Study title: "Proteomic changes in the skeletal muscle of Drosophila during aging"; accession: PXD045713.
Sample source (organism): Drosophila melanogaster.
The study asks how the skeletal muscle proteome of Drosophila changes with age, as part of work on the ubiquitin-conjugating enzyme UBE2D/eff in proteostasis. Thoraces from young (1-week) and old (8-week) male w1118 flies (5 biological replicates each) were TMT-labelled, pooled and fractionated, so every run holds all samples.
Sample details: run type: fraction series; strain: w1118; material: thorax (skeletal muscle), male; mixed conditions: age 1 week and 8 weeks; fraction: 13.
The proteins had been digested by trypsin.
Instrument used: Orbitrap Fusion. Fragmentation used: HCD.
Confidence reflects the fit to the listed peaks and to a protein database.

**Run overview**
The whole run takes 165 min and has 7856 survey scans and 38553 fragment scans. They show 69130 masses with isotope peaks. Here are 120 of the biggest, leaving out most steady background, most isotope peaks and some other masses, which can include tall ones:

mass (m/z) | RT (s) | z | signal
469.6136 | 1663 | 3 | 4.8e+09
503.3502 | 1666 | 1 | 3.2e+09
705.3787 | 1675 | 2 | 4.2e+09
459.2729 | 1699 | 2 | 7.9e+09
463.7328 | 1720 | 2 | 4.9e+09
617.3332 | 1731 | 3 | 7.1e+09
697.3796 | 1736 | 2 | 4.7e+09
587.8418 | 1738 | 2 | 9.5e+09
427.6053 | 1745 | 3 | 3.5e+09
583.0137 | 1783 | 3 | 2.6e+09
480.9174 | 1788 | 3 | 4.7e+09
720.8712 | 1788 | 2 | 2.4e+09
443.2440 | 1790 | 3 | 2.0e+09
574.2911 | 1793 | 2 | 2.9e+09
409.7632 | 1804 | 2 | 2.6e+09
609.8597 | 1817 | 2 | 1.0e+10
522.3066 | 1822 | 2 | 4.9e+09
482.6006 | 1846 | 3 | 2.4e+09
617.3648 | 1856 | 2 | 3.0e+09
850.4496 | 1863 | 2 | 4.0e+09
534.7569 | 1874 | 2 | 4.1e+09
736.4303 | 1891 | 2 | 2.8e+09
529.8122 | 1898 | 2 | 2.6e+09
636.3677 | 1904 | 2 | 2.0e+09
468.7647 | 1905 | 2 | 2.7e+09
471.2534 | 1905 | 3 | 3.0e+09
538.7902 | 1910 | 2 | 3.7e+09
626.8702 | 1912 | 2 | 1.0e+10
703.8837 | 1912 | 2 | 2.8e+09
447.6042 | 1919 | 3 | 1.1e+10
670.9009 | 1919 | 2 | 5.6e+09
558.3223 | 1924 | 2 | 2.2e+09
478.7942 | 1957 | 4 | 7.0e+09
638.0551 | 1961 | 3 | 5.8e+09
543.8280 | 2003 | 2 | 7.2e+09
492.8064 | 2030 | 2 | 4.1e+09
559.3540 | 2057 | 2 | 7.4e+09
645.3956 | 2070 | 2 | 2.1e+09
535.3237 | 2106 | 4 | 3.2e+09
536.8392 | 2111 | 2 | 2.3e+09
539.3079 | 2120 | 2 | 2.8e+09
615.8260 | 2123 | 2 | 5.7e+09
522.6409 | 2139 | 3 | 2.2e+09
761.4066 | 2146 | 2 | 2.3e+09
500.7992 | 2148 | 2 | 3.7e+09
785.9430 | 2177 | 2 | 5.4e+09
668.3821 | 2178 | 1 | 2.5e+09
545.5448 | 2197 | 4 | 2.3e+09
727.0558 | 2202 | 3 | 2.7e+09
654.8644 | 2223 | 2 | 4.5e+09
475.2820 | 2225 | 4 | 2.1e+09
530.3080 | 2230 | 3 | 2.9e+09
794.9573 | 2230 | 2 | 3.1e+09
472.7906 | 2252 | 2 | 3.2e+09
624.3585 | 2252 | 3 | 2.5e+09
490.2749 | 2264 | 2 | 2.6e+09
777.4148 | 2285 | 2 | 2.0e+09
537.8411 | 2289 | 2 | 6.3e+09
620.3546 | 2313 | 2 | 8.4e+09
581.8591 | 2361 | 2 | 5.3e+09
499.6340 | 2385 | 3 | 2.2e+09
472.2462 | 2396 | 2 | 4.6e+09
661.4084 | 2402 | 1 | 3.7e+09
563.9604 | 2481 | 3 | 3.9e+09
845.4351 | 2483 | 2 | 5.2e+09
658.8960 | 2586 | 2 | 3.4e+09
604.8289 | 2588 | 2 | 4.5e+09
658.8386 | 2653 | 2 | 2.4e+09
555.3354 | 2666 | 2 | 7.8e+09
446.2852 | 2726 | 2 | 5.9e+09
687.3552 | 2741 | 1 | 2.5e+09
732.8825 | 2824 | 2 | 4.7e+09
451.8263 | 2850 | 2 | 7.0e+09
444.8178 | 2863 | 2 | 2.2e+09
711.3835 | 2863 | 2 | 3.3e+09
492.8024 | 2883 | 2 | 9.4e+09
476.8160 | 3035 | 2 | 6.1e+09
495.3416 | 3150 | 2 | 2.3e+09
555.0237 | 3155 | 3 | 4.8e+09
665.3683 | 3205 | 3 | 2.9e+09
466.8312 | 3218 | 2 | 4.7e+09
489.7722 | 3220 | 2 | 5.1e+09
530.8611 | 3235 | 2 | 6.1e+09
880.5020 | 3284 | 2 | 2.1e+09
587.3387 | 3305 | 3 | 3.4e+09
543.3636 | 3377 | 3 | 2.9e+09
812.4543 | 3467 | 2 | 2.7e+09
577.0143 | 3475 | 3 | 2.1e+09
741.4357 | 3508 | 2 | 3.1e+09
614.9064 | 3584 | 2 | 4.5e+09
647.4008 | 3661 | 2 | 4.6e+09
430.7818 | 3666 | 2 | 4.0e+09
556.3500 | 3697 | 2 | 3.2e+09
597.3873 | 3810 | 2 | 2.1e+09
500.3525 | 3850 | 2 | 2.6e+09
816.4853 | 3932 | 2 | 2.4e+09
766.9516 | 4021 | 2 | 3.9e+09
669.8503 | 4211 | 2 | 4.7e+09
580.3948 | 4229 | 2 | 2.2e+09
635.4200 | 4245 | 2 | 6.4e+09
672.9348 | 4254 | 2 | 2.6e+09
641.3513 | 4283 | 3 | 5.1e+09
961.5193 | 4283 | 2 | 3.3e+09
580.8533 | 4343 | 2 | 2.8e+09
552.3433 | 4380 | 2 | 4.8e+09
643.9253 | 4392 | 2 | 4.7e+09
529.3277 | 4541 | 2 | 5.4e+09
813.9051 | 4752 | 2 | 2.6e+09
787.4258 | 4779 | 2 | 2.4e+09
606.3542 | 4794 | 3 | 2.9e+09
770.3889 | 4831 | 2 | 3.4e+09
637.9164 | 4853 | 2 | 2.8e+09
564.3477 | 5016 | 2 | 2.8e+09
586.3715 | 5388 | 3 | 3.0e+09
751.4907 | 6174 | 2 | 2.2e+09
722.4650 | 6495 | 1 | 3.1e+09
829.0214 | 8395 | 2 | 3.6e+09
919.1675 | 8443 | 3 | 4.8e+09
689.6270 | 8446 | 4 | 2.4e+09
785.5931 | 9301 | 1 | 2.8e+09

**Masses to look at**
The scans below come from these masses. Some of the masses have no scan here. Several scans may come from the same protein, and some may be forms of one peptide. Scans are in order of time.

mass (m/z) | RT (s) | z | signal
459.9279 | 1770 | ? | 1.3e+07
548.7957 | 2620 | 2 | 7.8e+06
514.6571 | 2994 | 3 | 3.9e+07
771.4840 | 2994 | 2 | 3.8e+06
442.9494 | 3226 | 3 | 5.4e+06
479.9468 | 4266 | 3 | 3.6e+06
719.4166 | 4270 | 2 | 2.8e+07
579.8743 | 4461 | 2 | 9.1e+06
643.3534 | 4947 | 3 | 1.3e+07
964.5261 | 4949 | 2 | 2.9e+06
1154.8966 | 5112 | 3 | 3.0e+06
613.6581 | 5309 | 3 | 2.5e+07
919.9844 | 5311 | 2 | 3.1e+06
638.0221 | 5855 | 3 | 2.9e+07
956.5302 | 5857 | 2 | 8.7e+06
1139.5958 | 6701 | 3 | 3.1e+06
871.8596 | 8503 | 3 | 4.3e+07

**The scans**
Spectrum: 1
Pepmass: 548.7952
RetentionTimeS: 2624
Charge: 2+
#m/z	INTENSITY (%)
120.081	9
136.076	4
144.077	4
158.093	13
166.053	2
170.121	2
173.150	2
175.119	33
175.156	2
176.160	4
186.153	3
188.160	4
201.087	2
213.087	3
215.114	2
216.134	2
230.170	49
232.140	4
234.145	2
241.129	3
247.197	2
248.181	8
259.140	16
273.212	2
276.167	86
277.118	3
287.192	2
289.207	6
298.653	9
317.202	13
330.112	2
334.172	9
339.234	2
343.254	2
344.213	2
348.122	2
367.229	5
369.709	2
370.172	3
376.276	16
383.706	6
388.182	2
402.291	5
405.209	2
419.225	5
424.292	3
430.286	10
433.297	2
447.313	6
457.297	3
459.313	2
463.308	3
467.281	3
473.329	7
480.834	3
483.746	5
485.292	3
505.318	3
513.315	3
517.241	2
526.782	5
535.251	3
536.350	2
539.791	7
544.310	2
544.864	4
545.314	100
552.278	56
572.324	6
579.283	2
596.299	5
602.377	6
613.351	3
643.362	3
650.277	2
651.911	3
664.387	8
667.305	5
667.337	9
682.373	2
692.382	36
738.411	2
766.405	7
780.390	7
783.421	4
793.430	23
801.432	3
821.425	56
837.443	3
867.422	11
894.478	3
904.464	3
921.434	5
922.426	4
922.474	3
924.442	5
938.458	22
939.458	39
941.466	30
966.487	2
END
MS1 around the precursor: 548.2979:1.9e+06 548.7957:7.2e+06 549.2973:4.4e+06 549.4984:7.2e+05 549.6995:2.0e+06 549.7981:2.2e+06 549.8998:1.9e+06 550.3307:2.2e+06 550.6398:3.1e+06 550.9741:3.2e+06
Suggested sequence: [+229.1629]-SLDFETR - 0.99
Fragment assignments: F immonium 120.081, y1-NH3 158.093, y1 175.119, intact tag 230.170, y2-NH3 259.140, y2 276.167, internal FE 277.118, a1 289.207, b1 317.202, y3-NH3 388.182, a2 402.291, y3 405.209, b2 430.286, y4-NH3 535.251, parent-H2O++ 539.791, b3 545.314, y4 552.278, y5-NH3 650.277, a4 664.387, y5 667.305, b4 692.382, y6 780.390, a5 793.430, b5 821.425, a6 894.478, b6-H2O 904.464, b6 922.474

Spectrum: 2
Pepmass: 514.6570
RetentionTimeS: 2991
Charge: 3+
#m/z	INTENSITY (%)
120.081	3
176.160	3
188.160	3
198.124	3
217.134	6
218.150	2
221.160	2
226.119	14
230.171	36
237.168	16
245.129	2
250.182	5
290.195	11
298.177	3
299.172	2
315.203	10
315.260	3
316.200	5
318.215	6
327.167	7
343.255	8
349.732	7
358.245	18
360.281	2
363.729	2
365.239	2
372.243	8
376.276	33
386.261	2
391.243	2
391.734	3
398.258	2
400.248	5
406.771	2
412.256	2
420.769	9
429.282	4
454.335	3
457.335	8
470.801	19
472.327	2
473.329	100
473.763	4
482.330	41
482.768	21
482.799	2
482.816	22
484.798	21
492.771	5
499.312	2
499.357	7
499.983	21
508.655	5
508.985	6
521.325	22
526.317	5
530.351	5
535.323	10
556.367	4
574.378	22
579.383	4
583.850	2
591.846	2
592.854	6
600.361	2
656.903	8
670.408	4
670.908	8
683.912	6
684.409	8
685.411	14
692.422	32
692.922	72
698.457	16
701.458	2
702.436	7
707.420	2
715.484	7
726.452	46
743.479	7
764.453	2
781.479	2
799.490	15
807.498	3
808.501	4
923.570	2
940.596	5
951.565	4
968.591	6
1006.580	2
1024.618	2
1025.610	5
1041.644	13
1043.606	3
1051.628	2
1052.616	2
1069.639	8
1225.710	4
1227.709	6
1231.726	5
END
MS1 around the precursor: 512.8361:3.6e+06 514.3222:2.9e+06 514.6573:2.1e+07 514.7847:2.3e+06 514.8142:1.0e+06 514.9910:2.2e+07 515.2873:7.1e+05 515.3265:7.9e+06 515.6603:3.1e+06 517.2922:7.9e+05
Suggested sequence: [+229.1629]-LRPFPQTPK[+229.1629] - 0.99
Fragment assignments: F immonium 120.081, internal PQ-CO 198.124, internal PF-CO 217.134, internal PQ 226.119, intact tag 230.171, y2++ 237.168, internal PF 245.129, b2++ 250.182, b3-NH3++ 290.195, a1 315.260, internal PQT 327.167, b1 343.255, b4-NH3++ 363.729, b4++ 372.243, y1 376.276, y5-H2O++ 391.243, y5-NH3++ 391.734, y5++ 400.248, b5-NH3++ 412.256, b5++ 420.769, y2 473.329, b2-NH3 482.330, b6++ 484.798, b2 499.357, parent-H2O+++ 508.655, parent-NH3+++ 508.985, b7-H2O++ 526.317, b7++ 535.323, y3-H2O 556.367, y3 574.378, b3-NH3 579.383, b8++ 583.850, y8-NH3++ 591.846, y8++ 600.361, y4-NH3 685.411, y4 702.436, a4 715.484, b4-NH3 726.452, b4 743.479, y5-H2O 781.479, y5 799.490, a6 940.596, b6-NH3 951.565, b6 968.591, a7 1041.644, y7 1043.606, b7-H2O 1051.628, b7-NH3 1052.616, b7 1069.639

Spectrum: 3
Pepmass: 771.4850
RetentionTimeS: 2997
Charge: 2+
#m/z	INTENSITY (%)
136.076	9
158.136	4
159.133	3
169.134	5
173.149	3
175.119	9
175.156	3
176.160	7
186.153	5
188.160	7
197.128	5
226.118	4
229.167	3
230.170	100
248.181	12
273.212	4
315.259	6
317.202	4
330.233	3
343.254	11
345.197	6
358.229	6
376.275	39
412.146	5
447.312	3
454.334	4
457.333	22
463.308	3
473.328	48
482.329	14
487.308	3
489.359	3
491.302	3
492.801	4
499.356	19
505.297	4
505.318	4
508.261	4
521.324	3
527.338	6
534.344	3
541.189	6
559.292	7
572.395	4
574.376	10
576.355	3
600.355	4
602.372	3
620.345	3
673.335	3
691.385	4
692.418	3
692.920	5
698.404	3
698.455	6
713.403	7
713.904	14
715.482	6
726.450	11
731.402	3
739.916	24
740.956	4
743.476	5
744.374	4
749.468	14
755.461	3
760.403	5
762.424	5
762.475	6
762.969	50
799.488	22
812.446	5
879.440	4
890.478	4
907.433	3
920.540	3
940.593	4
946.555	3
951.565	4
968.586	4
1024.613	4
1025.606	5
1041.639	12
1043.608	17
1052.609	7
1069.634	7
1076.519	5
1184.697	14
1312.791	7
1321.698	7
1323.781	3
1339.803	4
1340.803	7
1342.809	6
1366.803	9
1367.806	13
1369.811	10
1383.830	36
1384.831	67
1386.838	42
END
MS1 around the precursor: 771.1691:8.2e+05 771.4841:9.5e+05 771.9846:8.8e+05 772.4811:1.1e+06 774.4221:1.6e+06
The same neutral mass as scan 2, at another charge and at about the same time. Shared peaks include scan 2's b6, b7, y1, y2, y3, y5, y7 and y8++.
Suggested sequence: [+229.1629]-LRPFPQTPK[+229.1629] - 0.99
Fragment assignments: intact tag 230.170, a1 315.259, b1 343.254, y1 376.275, y2 473.328, b2-NH3 482.329, b2 499.356, y3 574.376, y8++ 600.355, a4 715.482, b4-NH3 726.450, b4 743.476, parent-H2O++ 762.475, parent-NH3++ 762.969, y5 799.488, a6 940.593, y6 946.555, b6-NH3 951.565, b6 968.586, y7-H2O 1025.606, a7 1041.639, y7 1043.608, b7-NH3 1052.609, b7 1069.634

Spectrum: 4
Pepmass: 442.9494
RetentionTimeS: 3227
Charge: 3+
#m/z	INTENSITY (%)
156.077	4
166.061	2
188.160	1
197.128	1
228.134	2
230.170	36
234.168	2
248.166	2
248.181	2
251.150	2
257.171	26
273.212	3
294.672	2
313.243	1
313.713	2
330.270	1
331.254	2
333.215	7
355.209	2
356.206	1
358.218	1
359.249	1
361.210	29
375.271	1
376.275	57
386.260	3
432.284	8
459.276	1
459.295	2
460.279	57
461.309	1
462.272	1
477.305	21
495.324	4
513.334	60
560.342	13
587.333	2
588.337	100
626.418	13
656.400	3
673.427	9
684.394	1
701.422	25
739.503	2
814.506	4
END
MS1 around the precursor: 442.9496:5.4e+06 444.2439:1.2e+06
Suggested sequence: [+229.1629]-MVQIIHK[+229.1629] - 0.50; [+229.1629]-MVQLLHK[+229.1629] - 0.50
The sequence fits with Ile and with Leu.
Fragment assignments, assuming the first: internal VQ 228.134, intact tag 230.170, internal IH 251.150, y2++ 257.171, y3++ 313.713, a1 333.215, y1-NH3 359.249, b1 361.210, y1 376.275, a2 432.284, b2 460.279, y2-H2O 495.324, y2 513.334, a3 560.342, b3 588.337, y3 626.418, a4 673.427, b4-NH3 684.394, b4 701.422, y4 739.503, b5 814.506

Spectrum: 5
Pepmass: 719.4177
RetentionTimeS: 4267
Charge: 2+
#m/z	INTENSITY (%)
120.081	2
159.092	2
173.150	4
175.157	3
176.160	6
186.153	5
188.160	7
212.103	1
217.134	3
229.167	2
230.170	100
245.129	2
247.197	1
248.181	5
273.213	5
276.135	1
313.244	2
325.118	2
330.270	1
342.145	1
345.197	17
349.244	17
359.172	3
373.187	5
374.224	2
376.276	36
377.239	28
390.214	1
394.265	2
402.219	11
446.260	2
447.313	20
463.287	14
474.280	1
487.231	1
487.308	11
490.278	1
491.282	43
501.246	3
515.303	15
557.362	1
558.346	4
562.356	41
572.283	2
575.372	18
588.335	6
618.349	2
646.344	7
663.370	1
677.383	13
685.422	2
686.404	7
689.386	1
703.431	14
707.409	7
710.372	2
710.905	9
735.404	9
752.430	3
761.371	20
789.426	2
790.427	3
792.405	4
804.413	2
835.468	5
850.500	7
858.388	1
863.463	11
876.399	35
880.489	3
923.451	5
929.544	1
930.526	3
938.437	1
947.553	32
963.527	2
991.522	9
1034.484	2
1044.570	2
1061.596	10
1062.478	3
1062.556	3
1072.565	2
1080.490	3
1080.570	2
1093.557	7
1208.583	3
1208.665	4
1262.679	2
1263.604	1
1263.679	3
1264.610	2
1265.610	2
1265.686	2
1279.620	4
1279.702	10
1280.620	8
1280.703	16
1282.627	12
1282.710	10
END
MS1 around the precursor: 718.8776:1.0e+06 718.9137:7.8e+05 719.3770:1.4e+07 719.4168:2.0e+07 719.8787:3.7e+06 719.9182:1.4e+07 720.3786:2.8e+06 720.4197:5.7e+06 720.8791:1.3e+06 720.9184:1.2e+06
Suggested sequence: [+229.1629]-FNPFQQAK[+229.1629] - 0.99
Fragment assignments: F immonium 120.081, intact tag 230.170, a1 349.244, internal NPF 359.172, internal PFQ 373.187, y1 376.276, b1 377.239, y2 447.313, a2 463.287, y6++ 474.280, internal NPFQ 487.231, b2 491.282, internal PFQQ 501.246, y3-H2O 557.362, y3-NH3 558.346, internal PFQQA 572.283, y3 575.372, b3 588.335, y4-H2O 685.422, y4-NH3 686.404, y4 703.431, a4 707.409, parent-NH3++ 710.905, b4 735.404, a5 835.468, y5 850.500, b5 863.463, y6-NH3 930.526, y6 947.553, a6 963.527, b6 991.522, y7-NH3 1044.570, y7 1061.596, b7 1062.556
Further peaks fit a co-eluting peptide: [+229.1629]-DGLMDDWK[+229.1629] (2+, m/z 719.38): b2 402.219, b3 515.303, y2 562.356, b4 646.344, y3 677.383, b5 761.371, y4 792.405, b6 876.399, y5 923.451, b7 1062.478, y7 1093.557

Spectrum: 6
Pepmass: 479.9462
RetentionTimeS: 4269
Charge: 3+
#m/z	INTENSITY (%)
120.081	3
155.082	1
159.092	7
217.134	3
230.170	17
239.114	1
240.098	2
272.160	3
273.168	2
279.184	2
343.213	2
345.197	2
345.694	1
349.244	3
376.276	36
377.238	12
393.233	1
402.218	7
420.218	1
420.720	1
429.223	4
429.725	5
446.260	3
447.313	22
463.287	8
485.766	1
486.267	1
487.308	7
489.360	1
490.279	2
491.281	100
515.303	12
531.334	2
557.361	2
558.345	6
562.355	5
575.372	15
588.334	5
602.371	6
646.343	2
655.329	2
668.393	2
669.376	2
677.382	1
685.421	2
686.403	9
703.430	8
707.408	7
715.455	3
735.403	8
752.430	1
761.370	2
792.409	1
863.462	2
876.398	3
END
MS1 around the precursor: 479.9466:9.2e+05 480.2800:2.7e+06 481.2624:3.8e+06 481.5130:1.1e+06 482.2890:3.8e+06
The same neutral mass as scan 5, in a different charge state and at about the same time. Shared peaks include scan 5's b2, b3, b4, b5, y1, y2, y3 and y4.
Suggested sequence: [+229.1629]-FNPFQQAK[+229.1629] - 0.99
Fragment assignments: F immonium 120.081, intact tag 230.170, a1 349.244, y1 376.276, b1 377.238, y2 447.313, a2 463.287, b2 491.281, y3-H2O 557.361, y3-NH3 558.345, y3 575.372, b3 588.334, y4-H2O 685.421, y4-NH3 686.403, y4 703.430, a4 707.408, b4 735.403, b5 863.462

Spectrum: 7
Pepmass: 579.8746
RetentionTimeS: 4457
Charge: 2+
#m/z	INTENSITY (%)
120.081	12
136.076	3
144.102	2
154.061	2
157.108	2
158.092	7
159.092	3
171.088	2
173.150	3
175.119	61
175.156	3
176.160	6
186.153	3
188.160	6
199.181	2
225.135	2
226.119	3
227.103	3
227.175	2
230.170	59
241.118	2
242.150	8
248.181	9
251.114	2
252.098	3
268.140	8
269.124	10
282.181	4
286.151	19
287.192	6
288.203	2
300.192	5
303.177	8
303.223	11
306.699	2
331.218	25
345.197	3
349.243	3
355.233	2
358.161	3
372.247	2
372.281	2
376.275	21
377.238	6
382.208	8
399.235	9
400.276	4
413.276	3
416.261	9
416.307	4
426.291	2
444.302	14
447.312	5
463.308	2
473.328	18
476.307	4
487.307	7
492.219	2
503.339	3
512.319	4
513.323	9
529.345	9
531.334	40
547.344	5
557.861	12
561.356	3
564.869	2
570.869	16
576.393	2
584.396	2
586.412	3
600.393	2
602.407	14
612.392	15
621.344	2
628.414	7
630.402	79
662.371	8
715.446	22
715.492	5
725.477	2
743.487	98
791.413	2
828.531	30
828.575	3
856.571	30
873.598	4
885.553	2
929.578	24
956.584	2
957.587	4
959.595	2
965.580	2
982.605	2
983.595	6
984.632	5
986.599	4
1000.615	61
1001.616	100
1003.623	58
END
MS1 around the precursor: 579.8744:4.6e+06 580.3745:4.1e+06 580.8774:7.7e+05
Suggested sequence: [+229.1629]-TLSVLLQR - 0.99
Fragment assignments: y1-H2O 157.108, y1-NH3 158.092, y1 175.119, internal LL-CO 199.181, internal LL 227.175, intact tag 230.170, internal LQ 242.150, internal LSV-H2O 282.181, y2-NH3 286.151, internal LSV 300.192, y2 303.177, a1 303.223, b1 331.218, internal LLQ 355.233, y3-NH3 399.235, internal LSVL 413.276, y3 416.261, a2 416.307, b2-H2O 426.291, b2 444.302, a3 503.339, y4-NH3 512.319, b3-H2O 513.323, y4 529.345, b3 531.334, parent-H2O++ 570.869, a4 602.407, b4-H2O 612.392, y5 628.414, b4 630.402, y6 715.446, a5 715.492, b5-H2O 725.477, b5 743.487, y7 828.531, a6 828.575, b6 856.571, b7 984.632

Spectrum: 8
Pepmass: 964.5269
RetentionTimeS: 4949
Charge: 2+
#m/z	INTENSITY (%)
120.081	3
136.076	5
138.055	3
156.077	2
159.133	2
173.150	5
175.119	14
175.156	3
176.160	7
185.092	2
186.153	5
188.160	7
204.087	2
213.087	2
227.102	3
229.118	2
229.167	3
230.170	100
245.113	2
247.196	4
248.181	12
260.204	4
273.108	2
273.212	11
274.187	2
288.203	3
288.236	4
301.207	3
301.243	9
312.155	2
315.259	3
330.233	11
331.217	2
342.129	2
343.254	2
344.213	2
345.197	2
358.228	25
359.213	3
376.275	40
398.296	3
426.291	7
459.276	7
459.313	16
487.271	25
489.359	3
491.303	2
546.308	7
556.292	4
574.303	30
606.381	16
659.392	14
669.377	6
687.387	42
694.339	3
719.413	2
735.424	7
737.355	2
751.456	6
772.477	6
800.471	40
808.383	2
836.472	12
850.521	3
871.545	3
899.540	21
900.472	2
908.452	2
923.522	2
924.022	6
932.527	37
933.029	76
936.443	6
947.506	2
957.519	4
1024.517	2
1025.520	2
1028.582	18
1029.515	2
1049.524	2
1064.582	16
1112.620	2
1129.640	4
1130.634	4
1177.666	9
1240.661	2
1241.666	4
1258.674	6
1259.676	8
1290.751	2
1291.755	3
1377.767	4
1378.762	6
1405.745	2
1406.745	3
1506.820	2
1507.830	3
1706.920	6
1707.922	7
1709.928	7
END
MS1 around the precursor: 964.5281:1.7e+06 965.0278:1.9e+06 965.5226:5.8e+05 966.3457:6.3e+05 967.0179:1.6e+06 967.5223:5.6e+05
Suggested sequence: [+229.1629]-QESLIVETEFM[+15.9949]K[+229.1629] - 0.99
Fragment assignments: F immonium 120.081, intact tag 230.170, a1 330.233, b1 358.228, y1 376.275, a2 459.276, y2-CH4SO 459.313, b2 487.271, a3 546.308, b3-H2O 556.292, b3 574.303, y3-CH4SO 606.381, a4 659.392, b4-H2O 669.377, b4 687.387, y4-CH4SO 735.424, a5 772.477, b5 800.471, y5-CH4SO 836.472, a6 871.545, b6 899.540, y5 900.472, parent-CH4SO++ 932.527, parent-CH4SO++ isotope 933.029, b7 1028.582, y6 1029.515, y7-CH4SO 1064.582, b8 1129.640, b8 isotope 1130.634, y8-CH4SO 1177.666, b9-H2O 1240.661, y8 1241.666, b9 1258.674, b9 isotope 1259.676, y9-CH4SO 1290.751, y9-CH4SO isotope 1291.755, b10 1405.745, b10 isotope 1406.745, y11-CH4SO 1506.820, y11-CH4SO isotope 1507.830

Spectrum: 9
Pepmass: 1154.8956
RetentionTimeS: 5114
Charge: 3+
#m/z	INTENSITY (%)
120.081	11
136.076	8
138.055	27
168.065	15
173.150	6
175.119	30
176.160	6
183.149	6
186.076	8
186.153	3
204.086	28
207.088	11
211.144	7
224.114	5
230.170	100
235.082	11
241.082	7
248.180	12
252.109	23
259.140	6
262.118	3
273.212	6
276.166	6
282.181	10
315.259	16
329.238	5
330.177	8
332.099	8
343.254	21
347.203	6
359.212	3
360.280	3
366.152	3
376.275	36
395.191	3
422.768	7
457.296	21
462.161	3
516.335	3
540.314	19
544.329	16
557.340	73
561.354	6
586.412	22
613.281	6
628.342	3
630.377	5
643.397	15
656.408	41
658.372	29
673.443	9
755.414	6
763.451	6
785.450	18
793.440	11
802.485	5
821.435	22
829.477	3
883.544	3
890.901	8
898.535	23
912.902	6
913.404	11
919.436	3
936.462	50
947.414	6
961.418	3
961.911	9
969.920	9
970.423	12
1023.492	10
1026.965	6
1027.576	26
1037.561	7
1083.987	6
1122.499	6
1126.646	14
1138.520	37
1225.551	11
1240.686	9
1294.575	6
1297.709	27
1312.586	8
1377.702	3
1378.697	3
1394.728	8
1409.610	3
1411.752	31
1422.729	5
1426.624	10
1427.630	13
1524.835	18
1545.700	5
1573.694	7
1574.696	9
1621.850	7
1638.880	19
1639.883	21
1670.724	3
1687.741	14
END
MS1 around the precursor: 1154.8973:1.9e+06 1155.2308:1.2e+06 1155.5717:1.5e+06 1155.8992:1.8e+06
Suggested sequence: [+229.1629]-LNSNYDSDSSNFNHNLNGNVEIEVPLATR - 0.99
Fragment assignments: F immonium 120.081, Y immonium 136.076, y1 175.119, internal PL-CO 183.149, internal PL 211.144, internal NH-CO 224.114, intact tag 230.170, internal NH 252.109, y2-NH3 259.140, internal NF 262.118, y2 276.166, internal PLA 282.181, a1 315.259, y3-NH3 330.177, b1 343.254, y3 347.203, internal NHN 366.152, b2 457.296, a3 516.335, y5-NH3 540.314, b3 544.329, y5 557.340, a4 630.377, y6 656.408, b4 658.372, y7 785.450, a5 793.440, b5 821.435, y8 898.535, b14++ 912.902, b14++ isotope 913.404, b6-NH3 919.436, b6 936.462, b15-NH3++ 961.418, b15++ 969.920, b15++ isotope 970.423, b7 1023.492, y9 1027.576, y10 1126.646, b8 1138.520, b9 1225.551, y11 1240.686, b10-H2O 1294.575, y12 1297.709, b10 1312.586, y13-NH3 1394.728, b11-NH3 1409.610, y13 1411.752, b11 1426.624, b11 isotope 1427.630, y14 1524.835, a12 1545.700, b12 1573.694, b12 isotope 1574.696, y15-NH3 1621.850, y15 1638.880, y15 isotope 1639.883, b13-NH3 1670.724, b13 1687.741

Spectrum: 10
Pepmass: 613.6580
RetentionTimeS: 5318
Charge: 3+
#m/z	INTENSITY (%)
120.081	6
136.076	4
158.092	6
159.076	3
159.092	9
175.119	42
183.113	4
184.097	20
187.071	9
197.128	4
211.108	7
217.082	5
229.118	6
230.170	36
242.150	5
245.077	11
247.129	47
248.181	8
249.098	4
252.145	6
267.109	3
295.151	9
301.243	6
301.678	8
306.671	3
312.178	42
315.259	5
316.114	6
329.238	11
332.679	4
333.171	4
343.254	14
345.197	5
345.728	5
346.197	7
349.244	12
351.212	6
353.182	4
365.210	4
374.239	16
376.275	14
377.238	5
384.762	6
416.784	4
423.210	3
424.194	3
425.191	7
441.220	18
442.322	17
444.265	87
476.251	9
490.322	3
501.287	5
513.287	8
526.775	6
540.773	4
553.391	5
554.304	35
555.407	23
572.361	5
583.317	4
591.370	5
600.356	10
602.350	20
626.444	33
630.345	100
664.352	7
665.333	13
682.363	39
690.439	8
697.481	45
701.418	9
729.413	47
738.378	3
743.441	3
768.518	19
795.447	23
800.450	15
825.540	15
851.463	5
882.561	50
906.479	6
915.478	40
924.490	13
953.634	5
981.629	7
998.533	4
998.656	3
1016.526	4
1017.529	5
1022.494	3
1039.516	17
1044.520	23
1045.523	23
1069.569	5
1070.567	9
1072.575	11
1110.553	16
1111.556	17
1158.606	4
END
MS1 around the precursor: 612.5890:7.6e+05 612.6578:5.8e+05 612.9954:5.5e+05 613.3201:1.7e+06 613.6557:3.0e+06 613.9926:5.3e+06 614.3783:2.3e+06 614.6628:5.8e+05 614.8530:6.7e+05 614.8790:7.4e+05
Suggested sequence: [+229.1629]-VDWVADELQLEHR - 0.99
Fragment assignments: y1-NH3 158.092, internal AD-CO 159.076, W immonium 159.092, y1 175.119, internal AD 187.071, internal DE-CO 217.082, intact tag 230.170, internal LQ 242.150, internal DE 245.077, internal EH-H2O 249.098, internal EH 267.109, y2-NH3 295.151, a1 301.243, y2 312.178, internal ADE 316.114, b1 329.238, y5-H2O++ 332.679, y5-NH3++ 333.171, y3-H2O 423.210, y3-NH3 424.194, y3 441.220, b2 444.265, y4 554.304, a3 602.350, b3 630.345, y5-H2O 664.352, y5-NH3 665.333, y5 682.363, a4 701.418, b4 729.413, y6 795.447, b5 800.450, y7-H2O 906.479, b6 915.478, y7 924.490, a7 1016.526, a7 isotope 1017.529, y8-NH3 1022.494, y8 1039.516, b7 1044.520, b7 isotope 1045.523, y9 1110.553, y9 isotope 1111.556

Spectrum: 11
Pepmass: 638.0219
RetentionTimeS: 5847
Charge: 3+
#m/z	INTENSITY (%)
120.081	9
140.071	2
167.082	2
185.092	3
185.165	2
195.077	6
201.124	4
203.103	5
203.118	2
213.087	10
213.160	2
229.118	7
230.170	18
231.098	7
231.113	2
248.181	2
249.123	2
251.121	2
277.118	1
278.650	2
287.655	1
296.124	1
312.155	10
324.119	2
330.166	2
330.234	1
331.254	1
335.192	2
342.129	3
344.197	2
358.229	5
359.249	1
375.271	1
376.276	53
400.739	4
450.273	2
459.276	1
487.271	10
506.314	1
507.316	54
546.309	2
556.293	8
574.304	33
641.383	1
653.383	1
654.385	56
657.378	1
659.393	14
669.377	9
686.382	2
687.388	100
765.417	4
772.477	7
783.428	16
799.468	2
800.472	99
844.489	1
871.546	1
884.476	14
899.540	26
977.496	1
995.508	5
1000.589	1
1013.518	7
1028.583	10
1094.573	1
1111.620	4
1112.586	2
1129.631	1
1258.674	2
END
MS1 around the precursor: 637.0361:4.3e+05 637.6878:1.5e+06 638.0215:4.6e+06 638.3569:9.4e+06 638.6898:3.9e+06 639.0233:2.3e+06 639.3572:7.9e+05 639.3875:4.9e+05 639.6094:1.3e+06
Relative to scan 8, the neutral mass is about 16.00 Da lighter. Shared peaks include that scan's b3, b4, b5, b6, b7, b8, b9 and y1. Moved by the same mass: that scan's y5 to 884.476, y6 to 1013.518.
Suggested sequence: [+229.1629]-QESLIVETEFMK[+229.1629] - 0.99
Fragment assignments: F immonium 120.081, internal IV-CO 185.165, internal SL 201.124, internal ET-CO 203.103, internal ET-H2O 213.087, internal IV 213.160, internal VE 229.118, intact tag 230.170, internal ET 231.098, internal EF-CO 249.123, internal EF 277.118, internal ESL-H2O 312.155, internal ESL 330.166, a1 330.234, b1 358.229, y1-NH3 359.249, y1 376.276, a2 459.276, b2 487.271, y2 507.316, a3 546.309, b3-H2O 556.293, b3 574.304, y3 654.385, a4 659.393, b4-H2O 669.377, b4 687.388, y4-H2O 765.417, a5 772.477, y4 783.428, b5 800.472, a6 871.546, y5 884.476, b6 899.540, y6-H2O 995.508, a7 1000.589, y6 1013.518, b7 1028.583, y7-H2O 1094.573, b8-H2O 1111.620, y7 1112.586, b8 1129.631, b9 1258.674

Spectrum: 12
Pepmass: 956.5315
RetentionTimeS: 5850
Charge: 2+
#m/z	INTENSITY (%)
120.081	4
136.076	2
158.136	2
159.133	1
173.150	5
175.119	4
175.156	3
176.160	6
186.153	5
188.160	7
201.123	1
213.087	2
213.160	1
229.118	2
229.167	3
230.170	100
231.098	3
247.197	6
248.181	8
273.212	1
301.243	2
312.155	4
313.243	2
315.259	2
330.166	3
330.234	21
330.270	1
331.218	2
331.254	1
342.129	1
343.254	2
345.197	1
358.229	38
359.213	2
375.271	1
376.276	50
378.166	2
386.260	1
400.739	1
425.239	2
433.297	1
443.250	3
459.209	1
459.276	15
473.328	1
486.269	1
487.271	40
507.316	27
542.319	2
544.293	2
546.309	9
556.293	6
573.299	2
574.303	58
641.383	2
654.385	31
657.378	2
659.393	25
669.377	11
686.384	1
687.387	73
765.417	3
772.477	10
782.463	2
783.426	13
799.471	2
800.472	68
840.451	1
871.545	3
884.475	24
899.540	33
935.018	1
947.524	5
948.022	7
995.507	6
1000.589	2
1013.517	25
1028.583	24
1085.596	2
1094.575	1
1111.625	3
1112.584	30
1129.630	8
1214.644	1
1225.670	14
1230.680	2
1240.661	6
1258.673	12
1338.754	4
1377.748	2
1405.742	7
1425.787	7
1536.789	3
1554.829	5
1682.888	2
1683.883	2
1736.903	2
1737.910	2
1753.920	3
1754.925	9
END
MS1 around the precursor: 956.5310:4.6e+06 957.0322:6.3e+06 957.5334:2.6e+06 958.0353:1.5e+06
Same neutral mass as scan 11, at another charge and at about the same time. Shared peaks include that scan's b9, y1, y2, y3, y4, y5, y6 and y7.
Suggested sequence: [+229.1629]-QESLIVETEFMK[+229.1629] - 0.99
Fragment assignments: F immonium 120.081, internal SL 201.123, internal ET-H2O 213.087, internal IV 213.160, internal VE 229.118, intact tag 230.170, internal ET 231.098, internal ESL-H2O 312.155, internal ESL 330.166, a1 330.234, b1 358.229, y1 376.276, internal TEF 378.166, internal ESLI 443.250, internal VETE 459.209, a2 459.276, b2 487.271, y2 507.316, a3 546.309, b3-H2O 556.293, b3 574.303, y3 654.385, a4 659.393, b4-H2O 669.377, b4 687.387, y4-H2O 765.417, a5 772.477, b5-H2O 782.463, y4 783.426, b5 800.472, a6 871.545, y5 884.475, b6 899.540, parent-H2O++ 947.524, parent-NH3++ 948.022, y6-H2O 995.507, a7 1000.589, y6 1013.517, b7 1028.583, y7-H2O 1094.575, b8-H2O 1111.625, y7 1112.584, b8 1129.630, y8 1225.670, a9 1230.680, b9-H2O 1240.661, b9 1258.673, y9 1338.754, a10 1377.748, b10 1405.742, y10 1425.787, b11 1536.789, y11 1554.829

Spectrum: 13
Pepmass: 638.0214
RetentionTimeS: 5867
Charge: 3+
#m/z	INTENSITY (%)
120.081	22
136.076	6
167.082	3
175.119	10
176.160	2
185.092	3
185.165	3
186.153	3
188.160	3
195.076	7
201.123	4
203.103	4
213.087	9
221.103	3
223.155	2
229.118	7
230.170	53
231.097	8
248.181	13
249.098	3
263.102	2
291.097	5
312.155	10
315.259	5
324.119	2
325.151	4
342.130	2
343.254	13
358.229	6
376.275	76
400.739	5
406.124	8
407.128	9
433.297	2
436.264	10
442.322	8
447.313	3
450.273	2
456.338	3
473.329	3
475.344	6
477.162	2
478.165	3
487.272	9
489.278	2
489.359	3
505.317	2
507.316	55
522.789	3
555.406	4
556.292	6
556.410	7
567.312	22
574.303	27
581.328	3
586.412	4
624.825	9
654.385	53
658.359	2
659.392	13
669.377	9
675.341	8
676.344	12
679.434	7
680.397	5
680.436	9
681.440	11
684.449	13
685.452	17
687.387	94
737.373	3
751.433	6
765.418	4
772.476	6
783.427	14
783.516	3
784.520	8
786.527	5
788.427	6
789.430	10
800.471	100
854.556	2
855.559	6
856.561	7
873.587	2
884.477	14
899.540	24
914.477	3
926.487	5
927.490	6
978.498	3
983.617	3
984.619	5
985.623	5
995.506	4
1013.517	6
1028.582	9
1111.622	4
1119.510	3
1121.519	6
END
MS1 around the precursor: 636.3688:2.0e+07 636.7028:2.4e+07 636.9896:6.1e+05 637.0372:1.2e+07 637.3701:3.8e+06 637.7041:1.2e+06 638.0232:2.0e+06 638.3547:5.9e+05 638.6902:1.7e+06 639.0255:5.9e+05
The same precursor as scan 11 and at about the same time. Shared peaks include that scan's b6, b7, y1, y2, y3, y4, y5 and y6.
Suggested sequence: [+229.1629]-QESLIVETEFMK[+229.1629] - 0.99
Fragment assignments: F immonium 120.081, internal SL 201.123, internal ET-CO 203.103, internal ET-H2O 213.087, internal VE 229.118, intact tag 230.170, internal ET 231.097, b1 358.229, y1 376.275, b2 487.272, y2 507.316, b3-H2O 556.292, b3 574.303, y3 654.385, a4 659.392, b4-H2O 669.377, b4 687.387, y4-H2O 765.418, a5 772.476, y4 783.427, b5 800.471, y5 884.477, b6 899.540, y6-H2O 995.506, y6 1013.517, b7 1028.582, b8-H2O 1111.622

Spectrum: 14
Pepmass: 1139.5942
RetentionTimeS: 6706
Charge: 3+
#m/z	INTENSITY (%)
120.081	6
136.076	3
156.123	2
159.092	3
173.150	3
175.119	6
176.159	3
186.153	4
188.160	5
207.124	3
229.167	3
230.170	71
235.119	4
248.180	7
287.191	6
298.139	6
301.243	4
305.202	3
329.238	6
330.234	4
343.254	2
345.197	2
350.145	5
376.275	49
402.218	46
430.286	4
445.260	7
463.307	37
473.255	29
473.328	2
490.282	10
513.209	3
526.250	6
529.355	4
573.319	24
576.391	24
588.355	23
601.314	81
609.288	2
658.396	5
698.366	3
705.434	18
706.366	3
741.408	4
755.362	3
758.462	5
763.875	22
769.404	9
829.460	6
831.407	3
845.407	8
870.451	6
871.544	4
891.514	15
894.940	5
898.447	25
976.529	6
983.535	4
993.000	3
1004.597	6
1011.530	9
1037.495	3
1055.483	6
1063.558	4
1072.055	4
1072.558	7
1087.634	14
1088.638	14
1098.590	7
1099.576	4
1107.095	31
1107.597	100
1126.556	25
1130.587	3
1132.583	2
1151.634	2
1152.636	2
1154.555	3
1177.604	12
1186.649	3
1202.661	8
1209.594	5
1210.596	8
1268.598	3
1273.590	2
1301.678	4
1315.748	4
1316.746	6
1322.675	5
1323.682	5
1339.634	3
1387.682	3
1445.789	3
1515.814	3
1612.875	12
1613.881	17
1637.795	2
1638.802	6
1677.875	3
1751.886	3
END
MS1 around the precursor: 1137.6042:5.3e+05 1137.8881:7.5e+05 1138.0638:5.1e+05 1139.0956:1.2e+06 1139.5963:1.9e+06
Suggested sequence: [+229.1629]-VTVENGFSNPHDYVITLDEGELGLPDK[+229.1629] - 0.99
Fragment assignments: F immonium 120.081, Y immonium 136.076, intact tag 230.170, a1 301.243, b1 329.238, y1 376.275, b2 430.286, b3 529.355, y3 588.355, b4 658.396, b11++ 706.366, b12-NH3++ 755.362, y5 758.462, b12++ 763.875, b6 829.460, b13++ 845.407, y6 871.544, b14++ 894.940, b7 976.529, b16-H2O++ 993.000, b8 1063.558, y17++ 1072.055, y17++ isotope 1072.558, b9 1177.604, y9 1186.649, y10 1301.678, y12 1515.814
Further peaks fit a co-eluting peptide: [+229.1629]-GDAQPAEIDM[+15.9949]LWEISK[+229.1629] (2+, m/z 1139.09): b2 402.218, y2 463.307, b3 473.255, y3 576.391, b4 601.314, b5 698.366, y4 705.434, b6 769.404, y5 891.514, b7 898.447, y6 1004.597, b8 1011.530, b9 1126.556, y7 1151.634, b10 1273.590

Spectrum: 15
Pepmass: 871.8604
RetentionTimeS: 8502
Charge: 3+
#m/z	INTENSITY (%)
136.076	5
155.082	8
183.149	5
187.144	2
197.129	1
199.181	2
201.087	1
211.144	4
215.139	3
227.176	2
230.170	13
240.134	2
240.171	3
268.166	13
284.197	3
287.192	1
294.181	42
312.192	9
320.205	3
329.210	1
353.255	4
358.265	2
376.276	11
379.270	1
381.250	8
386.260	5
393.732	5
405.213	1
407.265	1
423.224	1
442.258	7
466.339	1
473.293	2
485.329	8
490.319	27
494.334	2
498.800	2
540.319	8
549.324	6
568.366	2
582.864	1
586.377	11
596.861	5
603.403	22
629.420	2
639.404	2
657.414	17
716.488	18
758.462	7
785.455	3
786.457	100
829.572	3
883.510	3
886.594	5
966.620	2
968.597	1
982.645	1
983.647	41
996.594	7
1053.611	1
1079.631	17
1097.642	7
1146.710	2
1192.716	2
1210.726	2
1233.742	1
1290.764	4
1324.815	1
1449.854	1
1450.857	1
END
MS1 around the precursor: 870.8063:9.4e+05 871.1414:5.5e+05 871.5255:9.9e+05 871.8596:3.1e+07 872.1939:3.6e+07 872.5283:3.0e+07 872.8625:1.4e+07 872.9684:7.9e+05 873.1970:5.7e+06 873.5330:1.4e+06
Suggested sequence: [+229.1629]-GVVTAEPLTILGSYPGILINK[+229.1629] - 0.99
Fragment assignments: Y immonium 136.076, internal PG 155.082, internal PL-CO 183.149, internal LT-CO 187.144, internal LT-H2O 197.129, internal IL-CO 199.181, internal AE 201.087, internal PL 211.144, internal LT 215.139, internal IL 227.176, intact tag 230.170, internal PGI 268.166, internal ILG 284.197, b1 287.192, internal PLT-H2O 294.181, internal PLT 312.192, a2 358.265, y1 376.276, internal PGIL 381.250, b2 386.260, y2-NH3 473.293, b3 485.329, y2 490.319, internal PGILI 494.334, b4-H2O 568.366, b4 586.377, y3 603.403, a5 629.420, b5-H2O 639.404, b5 657.414, y4 716.488, a6 758.462, b6 786.457, y5 829.572, b7 883.510, y6 886.594, y7-NH3 966.620, a8 968.597, y7 983.647, b8 996.594, b9-H2O 1079.631, b9 1097.642, y8 1146.710, b10-H2O 1192.716, b10 1210.726, y9 1233.742, y10 1290.764, b13-H2O 1449.854, b13-H2O isotope 1450.857

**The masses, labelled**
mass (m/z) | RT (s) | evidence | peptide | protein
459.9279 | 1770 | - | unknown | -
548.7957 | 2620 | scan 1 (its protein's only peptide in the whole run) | [+229.1629]-SLDFETR | Shc (rests on one peptide)
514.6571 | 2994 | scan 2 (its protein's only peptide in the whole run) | [+229.1629]-LRPFPQTPK[+229.1629] | MAP1A (rests on one peptide)
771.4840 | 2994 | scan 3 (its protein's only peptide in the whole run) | [+229.1629]-LRPFPQTPK[+229.1629] | MAP1A (rests on one peptide)
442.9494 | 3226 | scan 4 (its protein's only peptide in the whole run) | [+229.1629]-MVQIIHK[+229.1629] (I or L uncertain) | exd (or a close relative) (rests on one peptide)
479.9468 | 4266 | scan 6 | [+229.1629]-FNPFQQAK[+229.1629] | Apoltp
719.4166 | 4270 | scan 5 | [+229.1629]-FNPFQQAK[+229.1629] | Apoltp
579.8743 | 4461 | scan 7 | [+229.1629]-TLSVLLQR | Apoltp
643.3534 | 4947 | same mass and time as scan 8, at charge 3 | [+229.1629]-QESLIVETEFM[+15.9949]K[+229.1629] | Aldh-III
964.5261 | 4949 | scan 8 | [+229.1629]-QESLIVETEFM[+15.9949]K[+229.1629] | Aldh-III
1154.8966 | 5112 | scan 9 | [+229.1629]-LNSNYDSDSSNFNHNLNGNVEIEVPLATR | Apoltp
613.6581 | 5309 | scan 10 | [+229.1629]-VDWVADELQLEHR | Apoltp
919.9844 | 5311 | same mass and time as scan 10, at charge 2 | [+229.1629]-VDWVADELQLEHR | Apoltp
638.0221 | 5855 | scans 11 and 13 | [+229.1629]-QESLIVETEFMK[+229.1629] | Aldh-III
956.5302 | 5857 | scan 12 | [+229.1629]-QESLIVETEFMK[+229.1629] | Aldh-III
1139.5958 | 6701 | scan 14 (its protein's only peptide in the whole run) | [+229.1629]-VTVENGFSNPHDYVITLDEGELGLPDK[+229.1629] | goe (rests on one peptide)
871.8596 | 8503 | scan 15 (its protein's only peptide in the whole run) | [+229.1629]-GVVTAEPLTILGSYPGILINK[+229.1629] | Cyp309a1 (rests on one peptide)

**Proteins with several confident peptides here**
- Scans 5, 6, 7, 9 and 10: 4 peptides of Apolipoprotein lipid transfer particle (Apoltp, Q7KTG2). These scans cover residues 388-395, 870-877, 2799-2827 and 3626-3638 of its 4333 residues.